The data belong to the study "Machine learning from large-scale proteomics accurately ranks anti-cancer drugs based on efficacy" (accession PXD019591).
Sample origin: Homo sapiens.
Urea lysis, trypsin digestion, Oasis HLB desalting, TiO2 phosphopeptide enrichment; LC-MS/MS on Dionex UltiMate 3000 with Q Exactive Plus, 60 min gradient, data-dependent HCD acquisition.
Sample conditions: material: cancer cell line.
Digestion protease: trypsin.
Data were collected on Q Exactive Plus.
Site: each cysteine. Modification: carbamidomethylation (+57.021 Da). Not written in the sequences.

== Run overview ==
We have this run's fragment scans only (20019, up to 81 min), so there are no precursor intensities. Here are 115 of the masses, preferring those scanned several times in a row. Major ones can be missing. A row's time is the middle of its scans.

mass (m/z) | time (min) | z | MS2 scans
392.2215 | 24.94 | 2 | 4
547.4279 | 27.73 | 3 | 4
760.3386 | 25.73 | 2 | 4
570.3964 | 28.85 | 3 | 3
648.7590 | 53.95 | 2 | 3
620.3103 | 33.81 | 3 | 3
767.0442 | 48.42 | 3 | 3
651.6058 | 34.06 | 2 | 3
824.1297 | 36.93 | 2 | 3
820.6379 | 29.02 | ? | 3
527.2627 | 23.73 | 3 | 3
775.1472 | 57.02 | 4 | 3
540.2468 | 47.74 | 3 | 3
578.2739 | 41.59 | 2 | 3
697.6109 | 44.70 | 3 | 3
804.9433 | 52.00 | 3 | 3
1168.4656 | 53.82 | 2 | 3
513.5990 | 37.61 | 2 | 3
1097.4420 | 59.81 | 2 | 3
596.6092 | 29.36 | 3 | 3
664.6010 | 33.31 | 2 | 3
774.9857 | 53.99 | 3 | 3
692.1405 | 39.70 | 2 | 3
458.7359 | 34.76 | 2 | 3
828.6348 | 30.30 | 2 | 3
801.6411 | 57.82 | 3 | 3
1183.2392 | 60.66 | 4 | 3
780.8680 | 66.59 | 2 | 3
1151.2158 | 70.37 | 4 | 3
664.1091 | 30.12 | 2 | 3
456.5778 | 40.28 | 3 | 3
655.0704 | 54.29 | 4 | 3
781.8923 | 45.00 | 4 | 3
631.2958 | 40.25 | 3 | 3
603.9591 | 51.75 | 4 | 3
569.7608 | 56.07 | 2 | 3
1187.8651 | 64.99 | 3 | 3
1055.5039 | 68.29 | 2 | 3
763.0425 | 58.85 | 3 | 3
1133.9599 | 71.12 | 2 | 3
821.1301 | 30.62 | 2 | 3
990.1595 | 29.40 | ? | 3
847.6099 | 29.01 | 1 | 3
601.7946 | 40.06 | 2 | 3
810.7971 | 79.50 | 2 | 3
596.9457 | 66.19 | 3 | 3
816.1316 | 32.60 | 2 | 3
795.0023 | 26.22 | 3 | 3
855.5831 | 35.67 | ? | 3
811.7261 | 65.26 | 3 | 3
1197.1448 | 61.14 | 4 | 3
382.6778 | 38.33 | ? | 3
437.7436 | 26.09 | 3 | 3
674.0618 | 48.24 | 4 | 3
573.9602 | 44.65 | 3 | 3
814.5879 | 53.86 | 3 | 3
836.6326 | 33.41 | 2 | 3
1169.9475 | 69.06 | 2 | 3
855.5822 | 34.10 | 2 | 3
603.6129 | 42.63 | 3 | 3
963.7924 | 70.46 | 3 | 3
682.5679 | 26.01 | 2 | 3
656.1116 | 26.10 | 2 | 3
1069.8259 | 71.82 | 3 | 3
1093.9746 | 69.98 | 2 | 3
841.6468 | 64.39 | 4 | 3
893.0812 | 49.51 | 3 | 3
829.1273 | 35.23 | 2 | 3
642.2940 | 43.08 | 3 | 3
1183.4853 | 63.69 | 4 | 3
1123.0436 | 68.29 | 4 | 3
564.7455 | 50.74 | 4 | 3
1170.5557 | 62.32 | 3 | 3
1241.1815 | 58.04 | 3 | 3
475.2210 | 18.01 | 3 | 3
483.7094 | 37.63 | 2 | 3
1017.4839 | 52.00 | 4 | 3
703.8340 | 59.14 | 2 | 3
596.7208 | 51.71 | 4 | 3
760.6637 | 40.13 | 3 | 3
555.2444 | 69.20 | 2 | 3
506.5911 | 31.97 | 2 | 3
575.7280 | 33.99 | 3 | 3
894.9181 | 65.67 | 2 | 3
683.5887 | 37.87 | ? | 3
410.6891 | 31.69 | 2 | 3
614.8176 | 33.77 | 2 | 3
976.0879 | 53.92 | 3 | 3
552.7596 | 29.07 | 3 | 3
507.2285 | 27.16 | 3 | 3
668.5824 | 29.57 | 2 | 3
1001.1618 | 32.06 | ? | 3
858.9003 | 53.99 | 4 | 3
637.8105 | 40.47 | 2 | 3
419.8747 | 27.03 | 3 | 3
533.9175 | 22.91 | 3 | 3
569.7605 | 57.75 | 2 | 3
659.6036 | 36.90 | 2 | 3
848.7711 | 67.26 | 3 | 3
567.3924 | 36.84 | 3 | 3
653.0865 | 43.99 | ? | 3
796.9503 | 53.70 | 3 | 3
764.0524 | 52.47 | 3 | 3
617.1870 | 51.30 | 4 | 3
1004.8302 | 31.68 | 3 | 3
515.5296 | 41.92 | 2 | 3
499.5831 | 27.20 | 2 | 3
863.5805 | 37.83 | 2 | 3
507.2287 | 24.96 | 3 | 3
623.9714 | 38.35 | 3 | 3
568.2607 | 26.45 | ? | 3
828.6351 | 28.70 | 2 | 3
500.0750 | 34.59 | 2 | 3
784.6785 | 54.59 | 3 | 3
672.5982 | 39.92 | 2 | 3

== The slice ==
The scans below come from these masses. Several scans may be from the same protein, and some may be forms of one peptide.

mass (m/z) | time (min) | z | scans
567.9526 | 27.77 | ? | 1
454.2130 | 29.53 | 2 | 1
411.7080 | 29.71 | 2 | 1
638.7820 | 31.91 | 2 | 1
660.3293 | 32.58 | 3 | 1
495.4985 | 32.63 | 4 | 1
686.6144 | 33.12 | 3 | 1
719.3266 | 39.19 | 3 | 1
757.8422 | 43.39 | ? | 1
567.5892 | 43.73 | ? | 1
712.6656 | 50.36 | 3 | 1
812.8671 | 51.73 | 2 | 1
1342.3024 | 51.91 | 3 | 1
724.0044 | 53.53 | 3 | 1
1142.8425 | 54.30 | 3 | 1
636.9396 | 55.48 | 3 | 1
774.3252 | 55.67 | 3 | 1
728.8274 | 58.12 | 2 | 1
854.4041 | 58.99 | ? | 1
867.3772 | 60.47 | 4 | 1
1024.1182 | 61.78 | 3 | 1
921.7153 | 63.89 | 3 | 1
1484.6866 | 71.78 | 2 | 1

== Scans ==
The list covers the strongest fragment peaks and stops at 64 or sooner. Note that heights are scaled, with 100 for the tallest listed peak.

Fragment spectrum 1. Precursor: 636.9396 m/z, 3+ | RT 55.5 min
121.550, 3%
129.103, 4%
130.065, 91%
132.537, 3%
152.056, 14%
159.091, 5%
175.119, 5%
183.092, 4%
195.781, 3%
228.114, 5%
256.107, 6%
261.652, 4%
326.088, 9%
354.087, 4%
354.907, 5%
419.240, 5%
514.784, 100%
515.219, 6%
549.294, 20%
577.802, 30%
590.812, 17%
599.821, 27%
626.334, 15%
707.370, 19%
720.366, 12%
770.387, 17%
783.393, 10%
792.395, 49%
Plausible peptides:
1) S[Phospho]WSTATS[Phospho]PLGGERPFR | 85%
Assigned peaks:
imm. W	159.091
y1	175.119
b2-H3PO4	256.107
a2	326.088
b2	354.087
y3	419.240
y9 2+	514.784
b5-H3PO4	515.219
y10-H3PO4 2+	549.294
y11-H3PO4 2+	599.821

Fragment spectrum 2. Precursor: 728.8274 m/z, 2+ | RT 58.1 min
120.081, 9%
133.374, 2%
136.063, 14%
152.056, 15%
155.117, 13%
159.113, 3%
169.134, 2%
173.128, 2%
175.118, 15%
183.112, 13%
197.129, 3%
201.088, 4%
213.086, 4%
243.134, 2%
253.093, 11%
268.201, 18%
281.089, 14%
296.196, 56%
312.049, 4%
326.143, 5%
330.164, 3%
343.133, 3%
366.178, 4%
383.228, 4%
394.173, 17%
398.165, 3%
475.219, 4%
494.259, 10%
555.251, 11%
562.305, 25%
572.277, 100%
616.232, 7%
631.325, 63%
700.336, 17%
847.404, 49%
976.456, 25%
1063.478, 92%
Plausible peptides:
1) S[Phospho]LLSEFQPGNER | 99%
Assigned peaks:
imm. F	120.081
y1	175.118
b2-H3PO4	183.112
a2	253.093
b2	281.089
b3-H3PO4	296.196
int. LSE	330.164
a3	366.178
b4-H3PO4	383.228
b3	394.173
int. PGNE	398.165
y5-NH3	555.251
y5	572.277
y6	700.336
y7	847.404
y9	1063.478

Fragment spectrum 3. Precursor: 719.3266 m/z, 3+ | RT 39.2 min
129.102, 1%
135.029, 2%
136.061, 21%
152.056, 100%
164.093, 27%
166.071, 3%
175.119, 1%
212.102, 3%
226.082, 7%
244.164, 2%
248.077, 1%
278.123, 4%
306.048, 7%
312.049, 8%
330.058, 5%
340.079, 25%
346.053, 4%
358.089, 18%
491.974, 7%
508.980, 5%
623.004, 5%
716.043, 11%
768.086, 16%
Plausible peptides: no reliable match

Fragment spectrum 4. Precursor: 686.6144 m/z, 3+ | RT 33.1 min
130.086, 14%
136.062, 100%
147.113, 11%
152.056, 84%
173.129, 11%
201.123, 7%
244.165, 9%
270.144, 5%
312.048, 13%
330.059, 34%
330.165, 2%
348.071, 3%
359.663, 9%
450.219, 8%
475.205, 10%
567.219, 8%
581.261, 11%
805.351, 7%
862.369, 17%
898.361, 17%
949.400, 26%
Plausible peptides:
1) LSS[Phospho]AHSMSDLSGSHMSSEK | 35%
2) LSSAHSMS[Phospho]DLSGSHMSSEK | 30%
3) LSSAHS[Phospho]MSDLSGSHMSSEK | 30%
Assigned peaks, taking the likeliest candidate:
y1-NH3	130.086
y1	147.113
a2	173.129
b2	201.123
b3-H3PO4	270.144
y6 2+	359.663
y4	450.219
y9 2+	475.205
y5	581.261
y7	805.351
y8	862.369
y9	949.400

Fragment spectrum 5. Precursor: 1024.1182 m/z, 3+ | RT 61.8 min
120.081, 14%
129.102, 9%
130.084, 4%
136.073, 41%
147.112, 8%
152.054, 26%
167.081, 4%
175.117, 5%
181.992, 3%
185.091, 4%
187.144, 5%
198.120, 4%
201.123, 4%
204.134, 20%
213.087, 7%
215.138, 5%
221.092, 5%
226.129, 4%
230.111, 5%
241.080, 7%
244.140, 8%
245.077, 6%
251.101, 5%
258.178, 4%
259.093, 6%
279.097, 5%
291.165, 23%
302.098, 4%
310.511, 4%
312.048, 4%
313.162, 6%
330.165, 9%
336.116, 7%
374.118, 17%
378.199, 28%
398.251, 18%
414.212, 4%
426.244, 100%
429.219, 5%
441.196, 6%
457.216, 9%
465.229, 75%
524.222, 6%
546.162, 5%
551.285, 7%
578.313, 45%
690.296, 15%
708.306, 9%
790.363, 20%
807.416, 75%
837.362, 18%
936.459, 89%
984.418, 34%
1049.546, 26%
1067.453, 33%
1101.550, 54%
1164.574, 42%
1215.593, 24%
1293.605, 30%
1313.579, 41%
Plausible peptides:
1) RSS[Phospho]LPSFETLDYGDEEDIETQLSSSGK | 75%
2) RS[Phospho]SLPSFETLDYGDEEDIETQLSSSGK | 20%
Assigned peaks, taking the likeliest candidate:
imm. F	120.081
y1-H2O	129.102
y1-NH3	130.084
imm. Y	136.073
y1	147.112
int. PS-H2O	167.081
int. PS	185.091
int. TL-CO	187.144
int. LS	201.123
y2	204.134
int. TL	215.138
int. YG	221.092
b2-H2O	226.129
int. TQ	230.111
int. EE-H2O	241.080
b2	244.140
int. DE	245.077
int. DY-CO	251.101
int. EE	259.093
int. DY	279.097
y3	291.165
int. GDE	302.098
b3-H3PO4	313.162
int. TLD	330.165
int. DYG	336.116
int. DEE	374.118
y4	378.199
b4-H3PO4	426.244
y5	465.229
b4	524.222
y6	578.313
b6-H2O	690.296
b6	708.306
y8	807.416
b7-H2O	837.362
y9	936.459
b8	984.418
y10	1049.546
b9-H2O	1067.453
y11	1164.574
b11-H3PO4	1215.593
y12	1293.605
b11	1313.579

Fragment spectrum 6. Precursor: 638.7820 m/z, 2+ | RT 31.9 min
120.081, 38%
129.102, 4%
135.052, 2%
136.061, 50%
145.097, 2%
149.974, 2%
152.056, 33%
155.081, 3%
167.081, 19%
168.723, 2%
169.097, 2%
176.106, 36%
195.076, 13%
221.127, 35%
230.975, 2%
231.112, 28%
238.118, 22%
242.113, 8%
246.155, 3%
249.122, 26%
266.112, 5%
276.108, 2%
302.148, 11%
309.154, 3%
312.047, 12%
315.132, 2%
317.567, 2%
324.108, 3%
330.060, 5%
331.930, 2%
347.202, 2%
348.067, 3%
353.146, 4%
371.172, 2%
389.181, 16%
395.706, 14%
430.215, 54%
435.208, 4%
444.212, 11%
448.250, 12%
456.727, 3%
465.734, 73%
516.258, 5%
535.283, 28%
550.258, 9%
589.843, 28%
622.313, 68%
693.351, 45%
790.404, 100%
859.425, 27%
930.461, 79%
Plausible peptides:
1) FTAS[Phospho]PASSTTAR | 99%
Assigned peaks:
imm. F	120.081
int. PA	169.097
a2	221.127
b2-H2O	231.112
y2	246.155
b2	249.122
b3-H2O	302.148
y3	347.202
b4-H3PO4	389.181
y8 2+	395.706
y9-H3PO4 2+	430.215
y4	448.250
y10-H3PO4 2+	465.734
y11-H3PO4 2+	516.258
y5	535.283
y6	622.313
y7	693.351
y8	790.404
y9-H3PO4	859.425
y10-H3PO4	930.461

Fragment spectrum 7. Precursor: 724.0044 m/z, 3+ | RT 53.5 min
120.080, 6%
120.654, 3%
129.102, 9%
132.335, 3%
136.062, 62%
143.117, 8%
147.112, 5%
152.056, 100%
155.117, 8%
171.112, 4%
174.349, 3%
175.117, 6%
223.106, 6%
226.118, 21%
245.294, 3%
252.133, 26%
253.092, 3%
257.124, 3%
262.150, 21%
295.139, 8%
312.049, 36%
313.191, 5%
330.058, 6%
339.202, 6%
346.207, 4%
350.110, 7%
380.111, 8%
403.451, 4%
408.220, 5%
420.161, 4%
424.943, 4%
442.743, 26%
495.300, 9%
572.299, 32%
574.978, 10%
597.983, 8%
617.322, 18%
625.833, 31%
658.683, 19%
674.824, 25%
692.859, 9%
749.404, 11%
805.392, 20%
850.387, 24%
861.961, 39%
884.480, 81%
Plausible peptides:
1) S[Phospho]LS[Phospho]PQLLQQMPSKPEGAAK | 90%
Assigned peaks:
y1-H2O	129.102
y1	147.112
a2	253.092
int. PQL	339.202
y4	346.207
b3-H3PO4	350.110
y9 2+	442.743
y6	572.299
y16 3+	574.978
y13 2+	692.859
y14 2+	749.404
y16 2+	861.961
y9	884.480

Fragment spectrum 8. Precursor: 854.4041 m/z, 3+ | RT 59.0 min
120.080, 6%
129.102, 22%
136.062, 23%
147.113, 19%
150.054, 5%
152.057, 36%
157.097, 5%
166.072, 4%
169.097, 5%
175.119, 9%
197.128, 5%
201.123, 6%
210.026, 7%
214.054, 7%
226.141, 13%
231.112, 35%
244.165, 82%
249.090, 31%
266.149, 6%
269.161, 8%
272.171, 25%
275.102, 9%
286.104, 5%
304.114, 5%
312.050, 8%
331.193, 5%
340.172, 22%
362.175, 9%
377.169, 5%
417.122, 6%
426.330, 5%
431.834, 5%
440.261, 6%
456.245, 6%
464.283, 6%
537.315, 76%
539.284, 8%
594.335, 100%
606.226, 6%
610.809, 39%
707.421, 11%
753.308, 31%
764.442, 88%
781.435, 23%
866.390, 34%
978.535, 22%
Plausible peptides:
1) RNS[Phospho]PAFLSTDLGDEDVGLGPPAPR | 90%
Assigned peaks:
imm. F	120.080
int. VG-CO	129.102
int. VG	157.097
int. PA	169.097
y1	175.119
int. LS	201.123
int. PPA	266.149
y5 2+	269.161
y2	272.171
int. STD-H2O	286.104
int. STD	304.114
b3-H3PO4	340.172
int. GDED	417.122
y4	440.261
y5	537.315
y6	594.335
y7	707.421
b6	753.308
y8	764.442
b7	866.390
y10	978.535

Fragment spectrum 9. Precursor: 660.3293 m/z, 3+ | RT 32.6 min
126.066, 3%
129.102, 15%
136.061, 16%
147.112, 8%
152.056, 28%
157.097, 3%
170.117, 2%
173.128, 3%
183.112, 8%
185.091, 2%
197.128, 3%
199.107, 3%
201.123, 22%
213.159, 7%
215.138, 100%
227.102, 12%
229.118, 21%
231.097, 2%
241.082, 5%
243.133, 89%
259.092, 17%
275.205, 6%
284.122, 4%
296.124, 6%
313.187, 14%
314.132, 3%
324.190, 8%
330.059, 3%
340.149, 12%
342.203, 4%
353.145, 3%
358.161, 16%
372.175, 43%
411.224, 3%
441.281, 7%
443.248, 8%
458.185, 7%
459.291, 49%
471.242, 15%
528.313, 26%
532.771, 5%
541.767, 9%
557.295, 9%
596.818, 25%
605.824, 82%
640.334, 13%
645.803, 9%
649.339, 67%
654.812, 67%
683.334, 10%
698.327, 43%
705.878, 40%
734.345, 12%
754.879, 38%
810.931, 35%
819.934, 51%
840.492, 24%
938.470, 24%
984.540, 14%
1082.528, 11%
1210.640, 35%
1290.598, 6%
Plausible peptides:
1) IEEVLSPEGSPSKS[Phospho]PSKK | 95%
Assigned peaks:
y1-H2O	129.102
y1	147.112
int. SP-CO	157.097
int. LS-CO	173.128
int. LS-H2O	183.112
int. SP	185.091
int. PE-CO	199.107
int. LS	201.123
int. VL	213.159
a2	215.138
int. PE	227.102
int. EV	229.118
int. EE-CO	231.097
int. EE-H2O	241.082
b2	243.133
int. EE	259.092
y2	275.205
int. PEG	284.122
int. SPE-H2O	296.124
int. PSK	313.187
int. SPE	314.132
int. EVL-H2O	324.190
int. EEV-H2O	340.149
int. EVL	342.203
int. EEV	358.161
b3	372.175
y4-H2O	441.281
a4	443.248
y4	459.291
b4	471.242
y5-H3PO4	528.313
y10 2+	541.767
y11-H3PO4 2+	557.295
y12-H3PO4 2+	605.824
y12-H2O 2+	645.803
y13-H3PO4 2+	649.339
y12 2+	654.812
y13 2+	698.327
y14-H3PO4 2+	705.878
y16-H3PO4 2+	819.934
y8-H3PO4	840.492
y8	938.470
y10-H3PO4	984.540
y10	1082.528
y12-H3PO4	1210.640
y12-H2O	1290.598

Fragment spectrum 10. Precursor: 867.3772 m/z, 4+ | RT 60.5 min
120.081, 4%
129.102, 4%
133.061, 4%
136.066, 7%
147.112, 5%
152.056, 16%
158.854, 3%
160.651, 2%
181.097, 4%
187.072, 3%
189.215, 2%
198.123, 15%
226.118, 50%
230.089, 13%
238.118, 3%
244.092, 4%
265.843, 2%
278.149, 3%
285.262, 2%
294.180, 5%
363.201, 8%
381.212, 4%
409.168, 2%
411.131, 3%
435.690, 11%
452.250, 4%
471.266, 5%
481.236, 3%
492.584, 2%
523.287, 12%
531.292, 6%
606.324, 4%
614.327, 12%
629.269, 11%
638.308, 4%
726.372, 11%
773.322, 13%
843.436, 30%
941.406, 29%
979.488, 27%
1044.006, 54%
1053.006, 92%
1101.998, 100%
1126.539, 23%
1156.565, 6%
Plausible peptides:
1) TQT[Phospho]PPVS[Phospho]PAPQPTEERLPSS[Phospho]PVYEDAASFK | 45%
2) T[Phospho]QTPPVS[Phospho]PAPQPTEERLPSS[Phospho]PVYEDAASFK | 25%
3) TQT[Phospho]PPVS[Phospho]PAPQPTEERLPS[Phospho]SPVYEDAASFK | 10%
4) T[Phospho]QTPPVS[Phospho]PAPQPTEERLPS[Phospho]SPVYEDAASFK | 5%
Assigned peaks, taking the likeliest candidate:
imm. F	120.081
y1-H2O	129.102
y1	147.112
int. DA	187.072
int. PQ-CO	198.123
int. PQ	226.118
y2	294.180
y3-H2O	363.201
y3	381.212
b3	411.131
y4	452.250
y5	523.287
b6-H3PO4	606.324
int. PPVS[Phospho]PA	629.269
y6	638.308
int. PTEERL	726.372
b7-H3PO4	773.322
b9-H3PO4	941.406
y19-H3PO4 2+	1053.006
y19 2+	1101.998
y10	1126.539

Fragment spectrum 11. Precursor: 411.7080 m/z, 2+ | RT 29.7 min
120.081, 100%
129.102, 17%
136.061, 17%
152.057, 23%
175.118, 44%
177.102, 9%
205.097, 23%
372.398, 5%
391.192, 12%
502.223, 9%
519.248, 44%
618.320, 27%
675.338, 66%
Plausible peptides:
1) FGVQTDR | 55%
2) FGVQSER | 35%
Assigned peaks, taking the likeliest candidate:
imm. F	120.081
y1	175.118
a2	177.102
b2	205.097
y3	391.192
y4-NH3	502.223
y4	519.248
y5	618.320
y6	675.338

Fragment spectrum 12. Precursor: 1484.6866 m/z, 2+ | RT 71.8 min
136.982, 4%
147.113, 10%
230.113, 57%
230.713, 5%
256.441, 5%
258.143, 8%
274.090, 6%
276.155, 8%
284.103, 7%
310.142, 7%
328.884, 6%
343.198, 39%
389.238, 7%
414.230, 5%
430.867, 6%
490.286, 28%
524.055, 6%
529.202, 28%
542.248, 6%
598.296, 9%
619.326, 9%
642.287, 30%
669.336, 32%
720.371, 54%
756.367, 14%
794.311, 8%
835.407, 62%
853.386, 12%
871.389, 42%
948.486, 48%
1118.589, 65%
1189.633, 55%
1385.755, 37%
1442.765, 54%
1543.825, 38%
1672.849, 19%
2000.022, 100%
Plausible peptides:
1) TQLAS[Phospho]WSDPTEETGPVAGILDTETLEK | 60%
2) TQLASWS[Phospho]DPTEETGPVAGILDTETLEK | 40%
Assigned peaks, taking the likeliest candidate:
y1	147.113
b2	230.113
y2-H2O	258.143
y2	276.155
b3	343.198
y3	389.238
b4	414.230
y4	490.286
y5	619.326
b6-H3PO4	669.336
y6	720.371
b7-H3PO4	756.367
y7	835.407
b8-H3PO4	871.389
y8	948.486
y10	1118.589
y11	1189.633
y13	1385.755
y14	1442.765
y15	1543.825
y16	1672.849
y19	2000.022

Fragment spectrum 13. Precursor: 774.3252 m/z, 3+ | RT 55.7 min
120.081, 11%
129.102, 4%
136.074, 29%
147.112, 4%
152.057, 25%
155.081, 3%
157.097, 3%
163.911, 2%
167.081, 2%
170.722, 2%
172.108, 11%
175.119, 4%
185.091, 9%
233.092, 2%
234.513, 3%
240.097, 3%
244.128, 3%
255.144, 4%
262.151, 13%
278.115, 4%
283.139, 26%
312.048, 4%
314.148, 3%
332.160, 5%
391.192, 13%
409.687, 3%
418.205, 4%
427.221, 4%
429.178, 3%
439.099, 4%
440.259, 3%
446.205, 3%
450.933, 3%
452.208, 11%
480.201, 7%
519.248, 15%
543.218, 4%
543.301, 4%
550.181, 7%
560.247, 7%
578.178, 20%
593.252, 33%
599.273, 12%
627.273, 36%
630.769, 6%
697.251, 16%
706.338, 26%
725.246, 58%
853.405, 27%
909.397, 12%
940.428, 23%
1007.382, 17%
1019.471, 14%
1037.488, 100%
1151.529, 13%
Plausible peptides:
1) HS[Phospho]CIFPGQYNPSFISDESR | 99%
Assigned peaks:
imm. F	120.081
imm. Y	136.074
int. PG	155.081
int. PS-CO	157.097
int. PS-H2O	167.081
y1	175.119
int. PS	185.091
y2	262.151
int. YN	278.115
int. PGQ	283.139
int. PSF-H2O	314.148
int. PSF	332.160
y3	391.192
y7-H2O 2+	418.205
int. PGQY	446.205
b4-H3PO4	480.201
y9 2+	519.248
a4	550.181
int. PGQYN	560.247
b4	578.178
y5	593.252
b5-H3PO4	627.273
a5	697.251
y6	706.338
b5	725.246
y7	853.405
b8-H3PO4	909.397
y8	940.428
b8	1007.382
y9-H2O	1019.471
y9	1037.488
y10	1151.529

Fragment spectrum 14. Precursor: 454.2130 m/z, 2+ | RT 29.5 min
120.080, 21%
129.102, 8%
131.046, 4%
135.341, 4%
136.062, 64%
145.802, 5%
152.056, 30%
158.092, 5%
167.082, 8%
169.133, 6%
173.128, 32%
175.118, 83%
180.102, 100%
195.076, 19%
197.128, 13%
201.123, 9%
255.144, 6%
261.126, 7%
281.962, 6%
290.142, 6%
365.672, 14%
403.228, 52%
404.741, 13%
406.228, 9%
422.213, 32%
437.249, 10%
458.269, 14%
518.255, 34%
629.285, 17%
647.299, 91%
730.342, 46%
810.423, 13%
Plausible peptides:
1) LM[Oxidation]EDLDR | 99%
Assigned peaks:
y1-NH3	158.092
y1	175.118
b2-CH4SO	197.128
b2	261.126
y2	290.142
y3	403.228
precursor-CH4SO 2+	422.213
y4	518.255
y5-H2O	629.285
y5	647.299

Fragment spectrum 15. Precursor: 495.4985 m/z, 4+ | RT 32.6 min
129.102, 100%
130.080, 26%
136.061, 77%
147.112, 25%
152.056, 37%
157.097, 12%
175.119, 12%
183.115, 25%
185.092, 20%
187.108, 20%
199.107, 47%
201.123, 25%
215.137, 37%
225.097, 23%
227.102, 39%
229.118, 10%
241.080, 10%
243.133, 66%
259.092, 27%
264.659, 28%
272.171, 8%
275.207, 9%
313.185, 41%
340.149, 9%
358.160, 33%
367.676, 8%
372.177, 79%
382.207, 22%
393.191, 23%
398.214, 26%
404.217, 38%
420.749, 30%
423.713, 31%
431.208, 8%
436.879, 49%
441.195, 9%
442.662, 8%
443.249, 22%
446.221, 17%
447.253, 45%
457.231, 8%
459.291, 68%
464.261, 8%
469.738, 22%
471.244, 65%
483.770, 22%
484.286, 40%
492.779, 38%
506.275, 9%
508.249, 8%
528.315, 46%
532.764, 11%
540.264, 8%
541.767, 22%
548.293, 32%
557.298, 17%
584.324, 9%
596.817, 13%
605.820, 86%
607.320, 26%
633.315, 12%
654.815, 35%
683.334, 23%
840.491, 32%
Same neutral mass as scan 9, in a different charge state and at about the same time. The peaks in common include scan 9's b2, b3, b4, y1, y2, y4, y10 2+ and y12 2+.
Plausible peptides:
1) IEEVLSPEGSPSKS[Phospho]PSKK | 95%
Assigned peaks:
y1-H2O	129.102
y1	147.112
int. SP-CO	157.097
int. SP	185.092
int. PE-CO	199.107
int. LS	201.123
a2	215.137
int. PE	227.102
int. EV	229.118
int. EE-H2O	241.080
b2	243.133
int. EE	259.092
y5-H3PO4 2+	264.659
y2	275.207
int. PSK	313.185
int. EEV-H2O	340.149
int. EEV	358.160
b3	372.177
y8-H3PO4 2+	420.749
y12 3+	436.879
a4	443.249
y4	459.291
y9-H3PO4 2+	464.261
y8 2+	469.738
b4	471.244
y10-H3PO4 2+	492.779
y5-H3PO4	528.315
y10-H2O 2+	532.764
y10 2+	541.767
y11-H3PO4 2+	557.298
b5	584.324
y12-H3PO4 2+	605.820
y12 2+	654.815
y8-H3PO4	840.491

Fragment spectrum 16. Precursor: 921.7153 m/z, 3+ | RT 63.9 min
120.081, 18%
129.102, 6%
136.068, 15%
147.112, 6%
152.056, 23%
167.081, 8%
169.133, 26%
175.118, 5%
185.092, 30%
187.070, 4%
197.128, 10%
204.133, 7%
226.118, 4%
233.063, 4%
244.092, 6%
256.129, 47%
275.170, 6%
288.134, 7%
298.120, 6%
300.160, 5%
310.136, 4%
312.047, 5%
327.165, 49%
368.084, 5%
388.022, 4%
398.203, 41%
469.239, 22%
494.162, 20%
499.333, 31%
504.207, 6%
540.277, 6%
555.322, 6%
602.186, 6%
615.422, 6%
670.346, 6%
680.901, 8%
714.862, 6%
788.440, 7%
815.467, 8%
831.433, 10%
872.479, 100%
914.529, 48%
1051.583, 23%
Plausible peptides: unknown

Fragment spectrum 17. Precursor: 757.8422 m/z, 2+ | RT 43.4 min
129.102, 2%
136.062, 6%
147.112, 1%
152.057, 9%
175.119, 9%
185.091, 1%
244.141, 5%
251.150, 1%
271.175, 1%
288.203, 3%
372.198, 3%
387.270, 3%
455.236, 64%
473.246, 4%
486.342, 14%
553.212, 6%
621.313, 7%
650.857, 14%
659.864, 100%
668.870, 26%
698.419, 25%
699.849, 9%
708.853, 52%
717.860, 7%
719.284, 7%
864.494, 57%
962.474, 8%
Plausible peptides:
1) SRQT[Phospho]PS[Phospho]PDVVLR | 99%
Assigned peaks:
y1	175.119
b2	244.141
y2-NH3	271.175
y2	288.203
b3	372.198
y3	387.270
b4-H3PO4	455.236
y4	486.342
b4	553.212
y6	698.419
precursor-H3PO4 2+	708.853
b6-H3PO4	719.284
y8-H3PO4	864.494
y8	962.474

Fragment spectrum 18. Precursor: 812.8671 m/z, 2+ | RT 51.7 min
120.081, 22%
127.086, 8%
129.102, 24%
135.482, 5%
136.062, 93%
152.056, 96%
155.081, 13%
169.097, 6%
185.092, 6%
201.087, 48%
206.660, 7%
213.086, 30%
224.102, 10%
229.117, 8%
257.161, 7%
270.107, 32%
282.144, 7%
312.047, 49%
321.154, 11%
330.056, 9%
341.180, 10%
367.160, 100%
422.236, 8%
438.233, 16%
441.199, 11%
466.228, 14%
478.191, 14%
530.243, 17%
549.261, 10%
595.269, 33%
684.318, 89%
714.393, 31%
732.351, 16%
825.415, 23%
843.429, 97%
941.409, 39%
Plausible peptides:
1) KQS[Phospho]LFQEPGPDVEA | 90%
Assigned peaks:
imm. F	120.081
y2-H2O	201.087
b2	257.161
int. GPD	270.107
int. PGPD	367.160
int. PDVE	441.199
int. PGPDV	466.228
y5	530.243
int. PGPDVE	595.269
b5	684.318
b6-H3PO4	714.393
b7-H3PO4	843.429
b7	941.409

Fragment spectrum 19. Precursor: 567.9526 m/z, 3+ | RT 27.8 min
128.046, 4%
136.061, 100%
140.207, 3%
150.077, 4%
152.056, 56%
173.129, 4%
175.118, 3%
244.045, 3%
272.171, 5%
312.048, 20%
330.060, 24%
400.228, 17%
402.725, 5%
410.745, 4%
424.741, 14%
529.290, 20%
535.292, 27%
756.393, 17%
Plausible peptides:
1) RKDPLTHTSNS[Phospho]LPR | 35%
2) RKDPLTHTS[Phospho]NSLPR | 35%
3) RKDPLTHT[Phospho]SNSLPR | 20%
Assigned peaks, taking the likeliest candidate:
y1	175.118
y2	272.171
b3	400.228
b7 2+	424.741
precursor-H3PO4 3+	535.292
y7-H3PO4	756.393

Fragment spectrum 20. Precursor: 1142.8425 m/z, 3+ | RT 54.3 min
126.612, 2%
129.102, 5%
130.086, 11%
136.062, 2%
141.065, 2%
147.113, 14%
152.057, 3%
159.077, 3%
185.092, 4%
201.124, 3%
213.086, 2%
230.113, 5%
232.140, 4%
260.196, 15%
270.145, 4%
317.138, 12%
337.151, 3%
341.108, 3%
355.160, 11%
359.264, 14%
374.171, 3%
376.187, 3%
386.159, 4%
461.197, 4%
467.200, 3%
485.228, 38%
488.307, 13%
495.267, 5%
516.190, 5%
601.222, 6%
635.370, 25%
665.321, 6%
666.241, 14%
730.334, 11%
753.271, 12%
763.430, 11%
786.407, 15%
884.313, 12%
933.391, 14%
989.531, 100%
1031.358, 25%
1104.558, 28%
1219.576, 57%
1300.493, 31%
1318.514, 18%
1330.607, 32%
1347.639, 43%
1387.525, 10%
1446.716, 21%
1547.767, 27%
Plausible peptides:
1) RCS[Phospho]VTSMESTVSSGTQTTVQDDPEQFEVIK | 98%
Assigned peaks:
y1-H2O	129.102
y1-NH3	130.086
int. GT-H2O	141.065
y1	147.113
int. GT	159.077
int. DP-CO	185.092
int. VT	201.124
int. DP	213.086
int. TQ	230.113
y2	260.196
b2	317.138
int. PEQ-H2O	337.151
int. PEQ	355.160
y3	359.264
int. FEV	376.187
b3-H3PO4	386.159
b8-H3PO4 2+	467.200
b4-H3PO4	485.228
y4	488.307
y8 2+	495.267
b8 2+	516.190
b10-H2O 2+	601.222
y5	635.370
y11-H2O 2+	665.321
b5-H2O	666.241
int. PEQFEV	730.334
b6-H2O	753.271
y6	763.430
b7-H2O	884.313
b8-H3PO4	933.391
y8	989.531
b8	1031.358
y9	1104.558
y10	1219.576
b11-H2O	1300.493
b11	1318.514
y11-NH3	1330.607
y11	1347.639
b12-H2O	1387.525
y12	1446.716
y13	1547.767

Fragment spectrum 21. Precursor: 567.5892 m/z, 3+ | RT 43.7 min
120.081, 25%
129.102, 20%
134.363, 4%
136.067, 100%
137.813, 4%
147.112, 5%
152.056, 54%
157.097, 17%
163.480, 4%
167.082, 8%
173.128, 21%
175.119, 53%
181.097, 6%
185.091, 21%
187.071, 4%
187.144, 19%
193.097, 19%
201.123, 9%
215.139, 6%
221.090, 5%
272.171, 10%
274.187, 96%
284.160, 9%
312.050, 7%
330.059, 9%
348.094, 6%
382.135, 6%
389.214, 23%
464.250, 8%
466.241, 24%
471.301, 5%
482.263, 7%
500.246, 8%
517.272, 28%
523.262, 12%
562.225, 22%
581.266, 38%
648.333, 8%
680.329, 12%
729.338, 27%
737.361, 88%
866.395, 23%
Plausible peptides:
1) TLS[Phospho]PTPSAEGYQDVR | 90%
Assigned peaks:
int. PS-CO	157.097
int. PS-H2O	167.082
y1	175.119
int. PS	185.091
int. EG	187.071
a2	187.144
int. GY-CO	193.097
b2	215.139
int. GY	221.090
y2	274.187
b3-H3PO4	284.160
b3	382.135
y3	389.214
b5-H3PO4	482.263
y4-NH3	500.246
y4	517.272
b5-H2O	562.225
y5	680.329
y6	737.361
y7	866.395

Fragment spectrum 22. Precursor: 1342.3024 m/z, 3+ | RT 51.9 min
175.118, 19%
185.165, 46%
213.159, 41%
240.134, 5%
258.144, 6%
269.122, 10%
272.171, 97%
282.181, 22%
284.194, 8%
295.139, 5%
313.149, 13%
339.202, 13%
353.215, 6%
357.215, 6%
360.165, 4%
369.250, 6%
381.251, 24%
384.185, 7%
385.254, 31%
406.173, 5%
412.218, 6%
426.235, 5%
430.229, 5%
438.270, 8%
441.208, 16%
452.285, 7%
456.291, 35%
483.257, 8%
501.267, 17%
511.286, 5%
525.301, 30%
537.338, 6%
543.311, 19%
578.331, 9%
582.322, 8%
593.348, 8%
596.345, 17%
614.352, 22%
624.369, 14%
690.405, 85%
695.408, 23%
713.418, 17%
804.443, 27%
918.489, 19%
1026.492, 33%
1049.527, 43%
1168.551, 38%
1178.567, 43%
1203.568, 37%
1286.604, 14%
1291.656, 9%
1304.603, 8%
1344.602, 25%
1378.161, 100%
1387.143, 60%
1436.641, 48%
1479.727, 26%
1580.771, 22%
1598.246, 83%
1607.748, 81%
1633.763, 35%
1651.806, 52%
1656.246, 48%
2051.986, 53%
Plausible peptides:
1) IVVGSSVAPGNTAPSPSS[Phospho]PTSPTSDATTSLEMNNPHAIPR | 45%
2) IVVGSSVAPGNTAPSPSSPTS[Phospho]PTSDATTSLEMNNPHAIPR | 45%
Assigned peaks, taking the likeliest candidate:
y1	175.118
a2	185.165
b2	213.159
int. SVA-H2O	240.134
int. SVA	258.144
int. PGN	269.122
y2	272.171
int. AIP	282.181
b4	369.250
int. NTAP	384.185
y3	385.254
b5-H2O	438.270
int. PGNTA	441.208
b6-H2O	525.301
b6	543.311
y5	593.348
b7-H2O	624.369
y6	690.405
b8-H2O	695.408
b8	713.418
y7	804.443
y8	918.489
y19 2+	1026.492
y9	1049.527
y10	1178.567
y23-H3PO4 2+	1203.568
y11	1291.656
y39 3+	1304.603
y25 2+	1344.602
y27 2+	1436.641
y13	1479.727
y14	1580.771
y32-H3PO4 2+	1607.748
y15	1651.806
y19	2051.986

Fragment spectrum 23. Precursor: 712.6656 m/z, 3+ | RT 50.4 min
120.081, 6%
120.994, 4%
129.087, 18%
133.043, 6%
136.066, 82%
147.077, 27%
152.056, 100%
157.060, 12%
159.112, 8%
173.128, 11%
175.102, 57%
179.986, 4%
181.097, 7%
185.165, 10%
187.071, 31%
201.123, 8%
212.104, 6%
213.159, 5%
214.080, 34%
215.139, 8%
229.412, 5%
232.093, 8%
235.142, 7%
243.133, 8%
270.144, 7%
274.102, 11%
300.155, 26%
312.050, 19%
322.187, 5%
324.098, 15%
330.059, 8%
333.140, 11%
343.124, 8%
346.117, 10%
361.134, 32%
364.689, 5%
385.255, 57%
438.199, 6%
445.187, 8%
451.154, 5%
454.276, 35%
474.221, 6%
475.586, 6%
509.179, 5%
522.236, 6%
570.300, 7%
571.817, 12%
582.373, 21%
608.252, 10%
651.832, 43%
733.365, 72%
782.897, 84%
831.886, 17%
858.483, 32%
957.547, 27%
Plausible peptides:
1) SSGEIVYCGQVFEKS[Phospho]PLR | 99%
Assigned peaks:
imm. F	120.081
imm. C(cam)	133.043
a2	147.077
b2-H2O	157.060
int. IV-CO	185.165
int. GE	187.071
int. IV	213.159
b3-H2O	214.080
int. EI-CO	215.139
b3	232.093
int. EI	243.133
int. SGE	274.102
int. GEI	300.155
a4	333.140
b4-H2O	343.124
int. CGQ	346.117
b4	361.134
y3	385.255
int. CGQV	445.187
y4-H3PO4	454.276
b5	474.221
int. YCGQ	509.179
y10-H3PO4 2+	571.817
y5-H3PO4	582.373
y11-H3PO4 2+	651.832
y12-H3PO4 2+	733.365
y13-H3PO4 2+	782.897
y13 2+	831.886
y7-H3PO4	858.483
y8-H3PO4	957.547

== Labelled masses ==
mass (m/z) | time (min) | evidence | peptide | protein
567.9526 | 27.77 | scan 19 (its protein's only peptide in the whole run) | RKDPLTHTSNS[Phospho]LPR (site uncertain) | SPAST (rests on one peptide)
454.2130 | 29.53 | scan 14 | LM[Oxidation]EDLDR | S100A6
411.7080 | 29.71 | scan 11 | FGVQTDR (uncertain) | -
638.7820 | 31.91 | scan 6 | FTAS[Phospho]PASSTTAR | PDLIM1
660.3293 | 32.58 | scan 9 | IEEVLSPEGSPSKS[Phospho]PSKK | ADD3
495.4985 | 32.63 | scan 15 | IEEVLSPEGSPSKS[Phospho]PSKK | ADD3
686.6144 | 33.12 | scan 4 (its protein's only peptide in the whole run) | LSS[Phospho]AHSMSDLSGSHMSSEK (site uncertain) | RAB11FIP2 (rests on one peptide)
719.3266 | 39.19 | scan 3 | unknown | -
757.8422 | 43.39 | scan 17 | SRQT[Phospho]PS[Phospho]PDVVLR | LIMCH1
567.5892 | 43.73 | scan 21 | TLS[Phospho]PTPSAEGYQDVR | ABLIM1
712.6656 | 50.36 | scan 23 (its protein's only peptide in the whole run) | SSGEIVYCGQVFEKS[Phospho]PLR | RPL18A (rests on one peptide)
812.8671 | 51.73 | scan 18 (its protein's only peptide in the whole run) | KQS[Phospho]LFQEPGPDVEA | DEF8 (rests on one peptide)
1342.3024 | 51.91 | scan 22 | IVVGSSVAPGNTAPSPSS[Phospho]PTSPTSDATTSLEMNNPHAIPR (site uncertain) | NUMB
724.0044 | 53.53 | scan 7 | S[Phospho]LS[Phospho]PQLLQQMPSKPEGAAK | SHANK2
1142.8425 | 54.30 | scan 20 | RCS[Phospho]VTSMESTVSSGTQTTVQDDPEQFEVIK | ARFGEF2
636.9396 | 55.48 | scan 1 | S[Phospho]WSTATS[Phospho]PLGGERPFR | LIMCH1
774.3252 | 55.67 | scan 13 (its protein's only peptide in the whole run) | HS[Phospho]CIFPGQYNPSFISDESR | HEG1 (rests on one peptide)
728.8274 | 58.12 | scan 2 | S[Phospho]LLSEFQPGNER | NCOR2
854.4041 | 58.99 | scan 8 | RNS[Phospho]PAFLSTDLGDEDVGLGPPAPR | SHANK2
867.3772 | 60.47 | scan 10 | TQT[Phospho]PPVS[Phospho]PAPQPTEERLPSS[Phospho]PVYEDAASFK (site uncertain) | CTTN
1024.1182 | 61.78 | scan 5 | RSS[Phospho]LPSFETLDYGDEEDIETQLSSSGK (site uncertain) | CEP89
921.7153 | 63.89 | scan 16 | unknown | -
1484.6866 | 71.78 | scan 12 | TQLAS[Phospho]WSDPTEETGPVAGILDTETLEK (site uncertain) | PLEC

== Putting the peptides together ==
- Scans 1 and 17: 2 peptides of LIM and calponin homology domains-containing protein 1 (LIMCH1, Q9UPQ0). These scans cover residues 212-223 and 297-312 of its 1083 residues.
- Scans 7 and 8: 2 peptides of SH3 and multiple ankyrin repeat domains protein 2 (SHANK2, Q9UPX8). These scans cover residues 444-462 and 1097-1120 of its 1849 residues.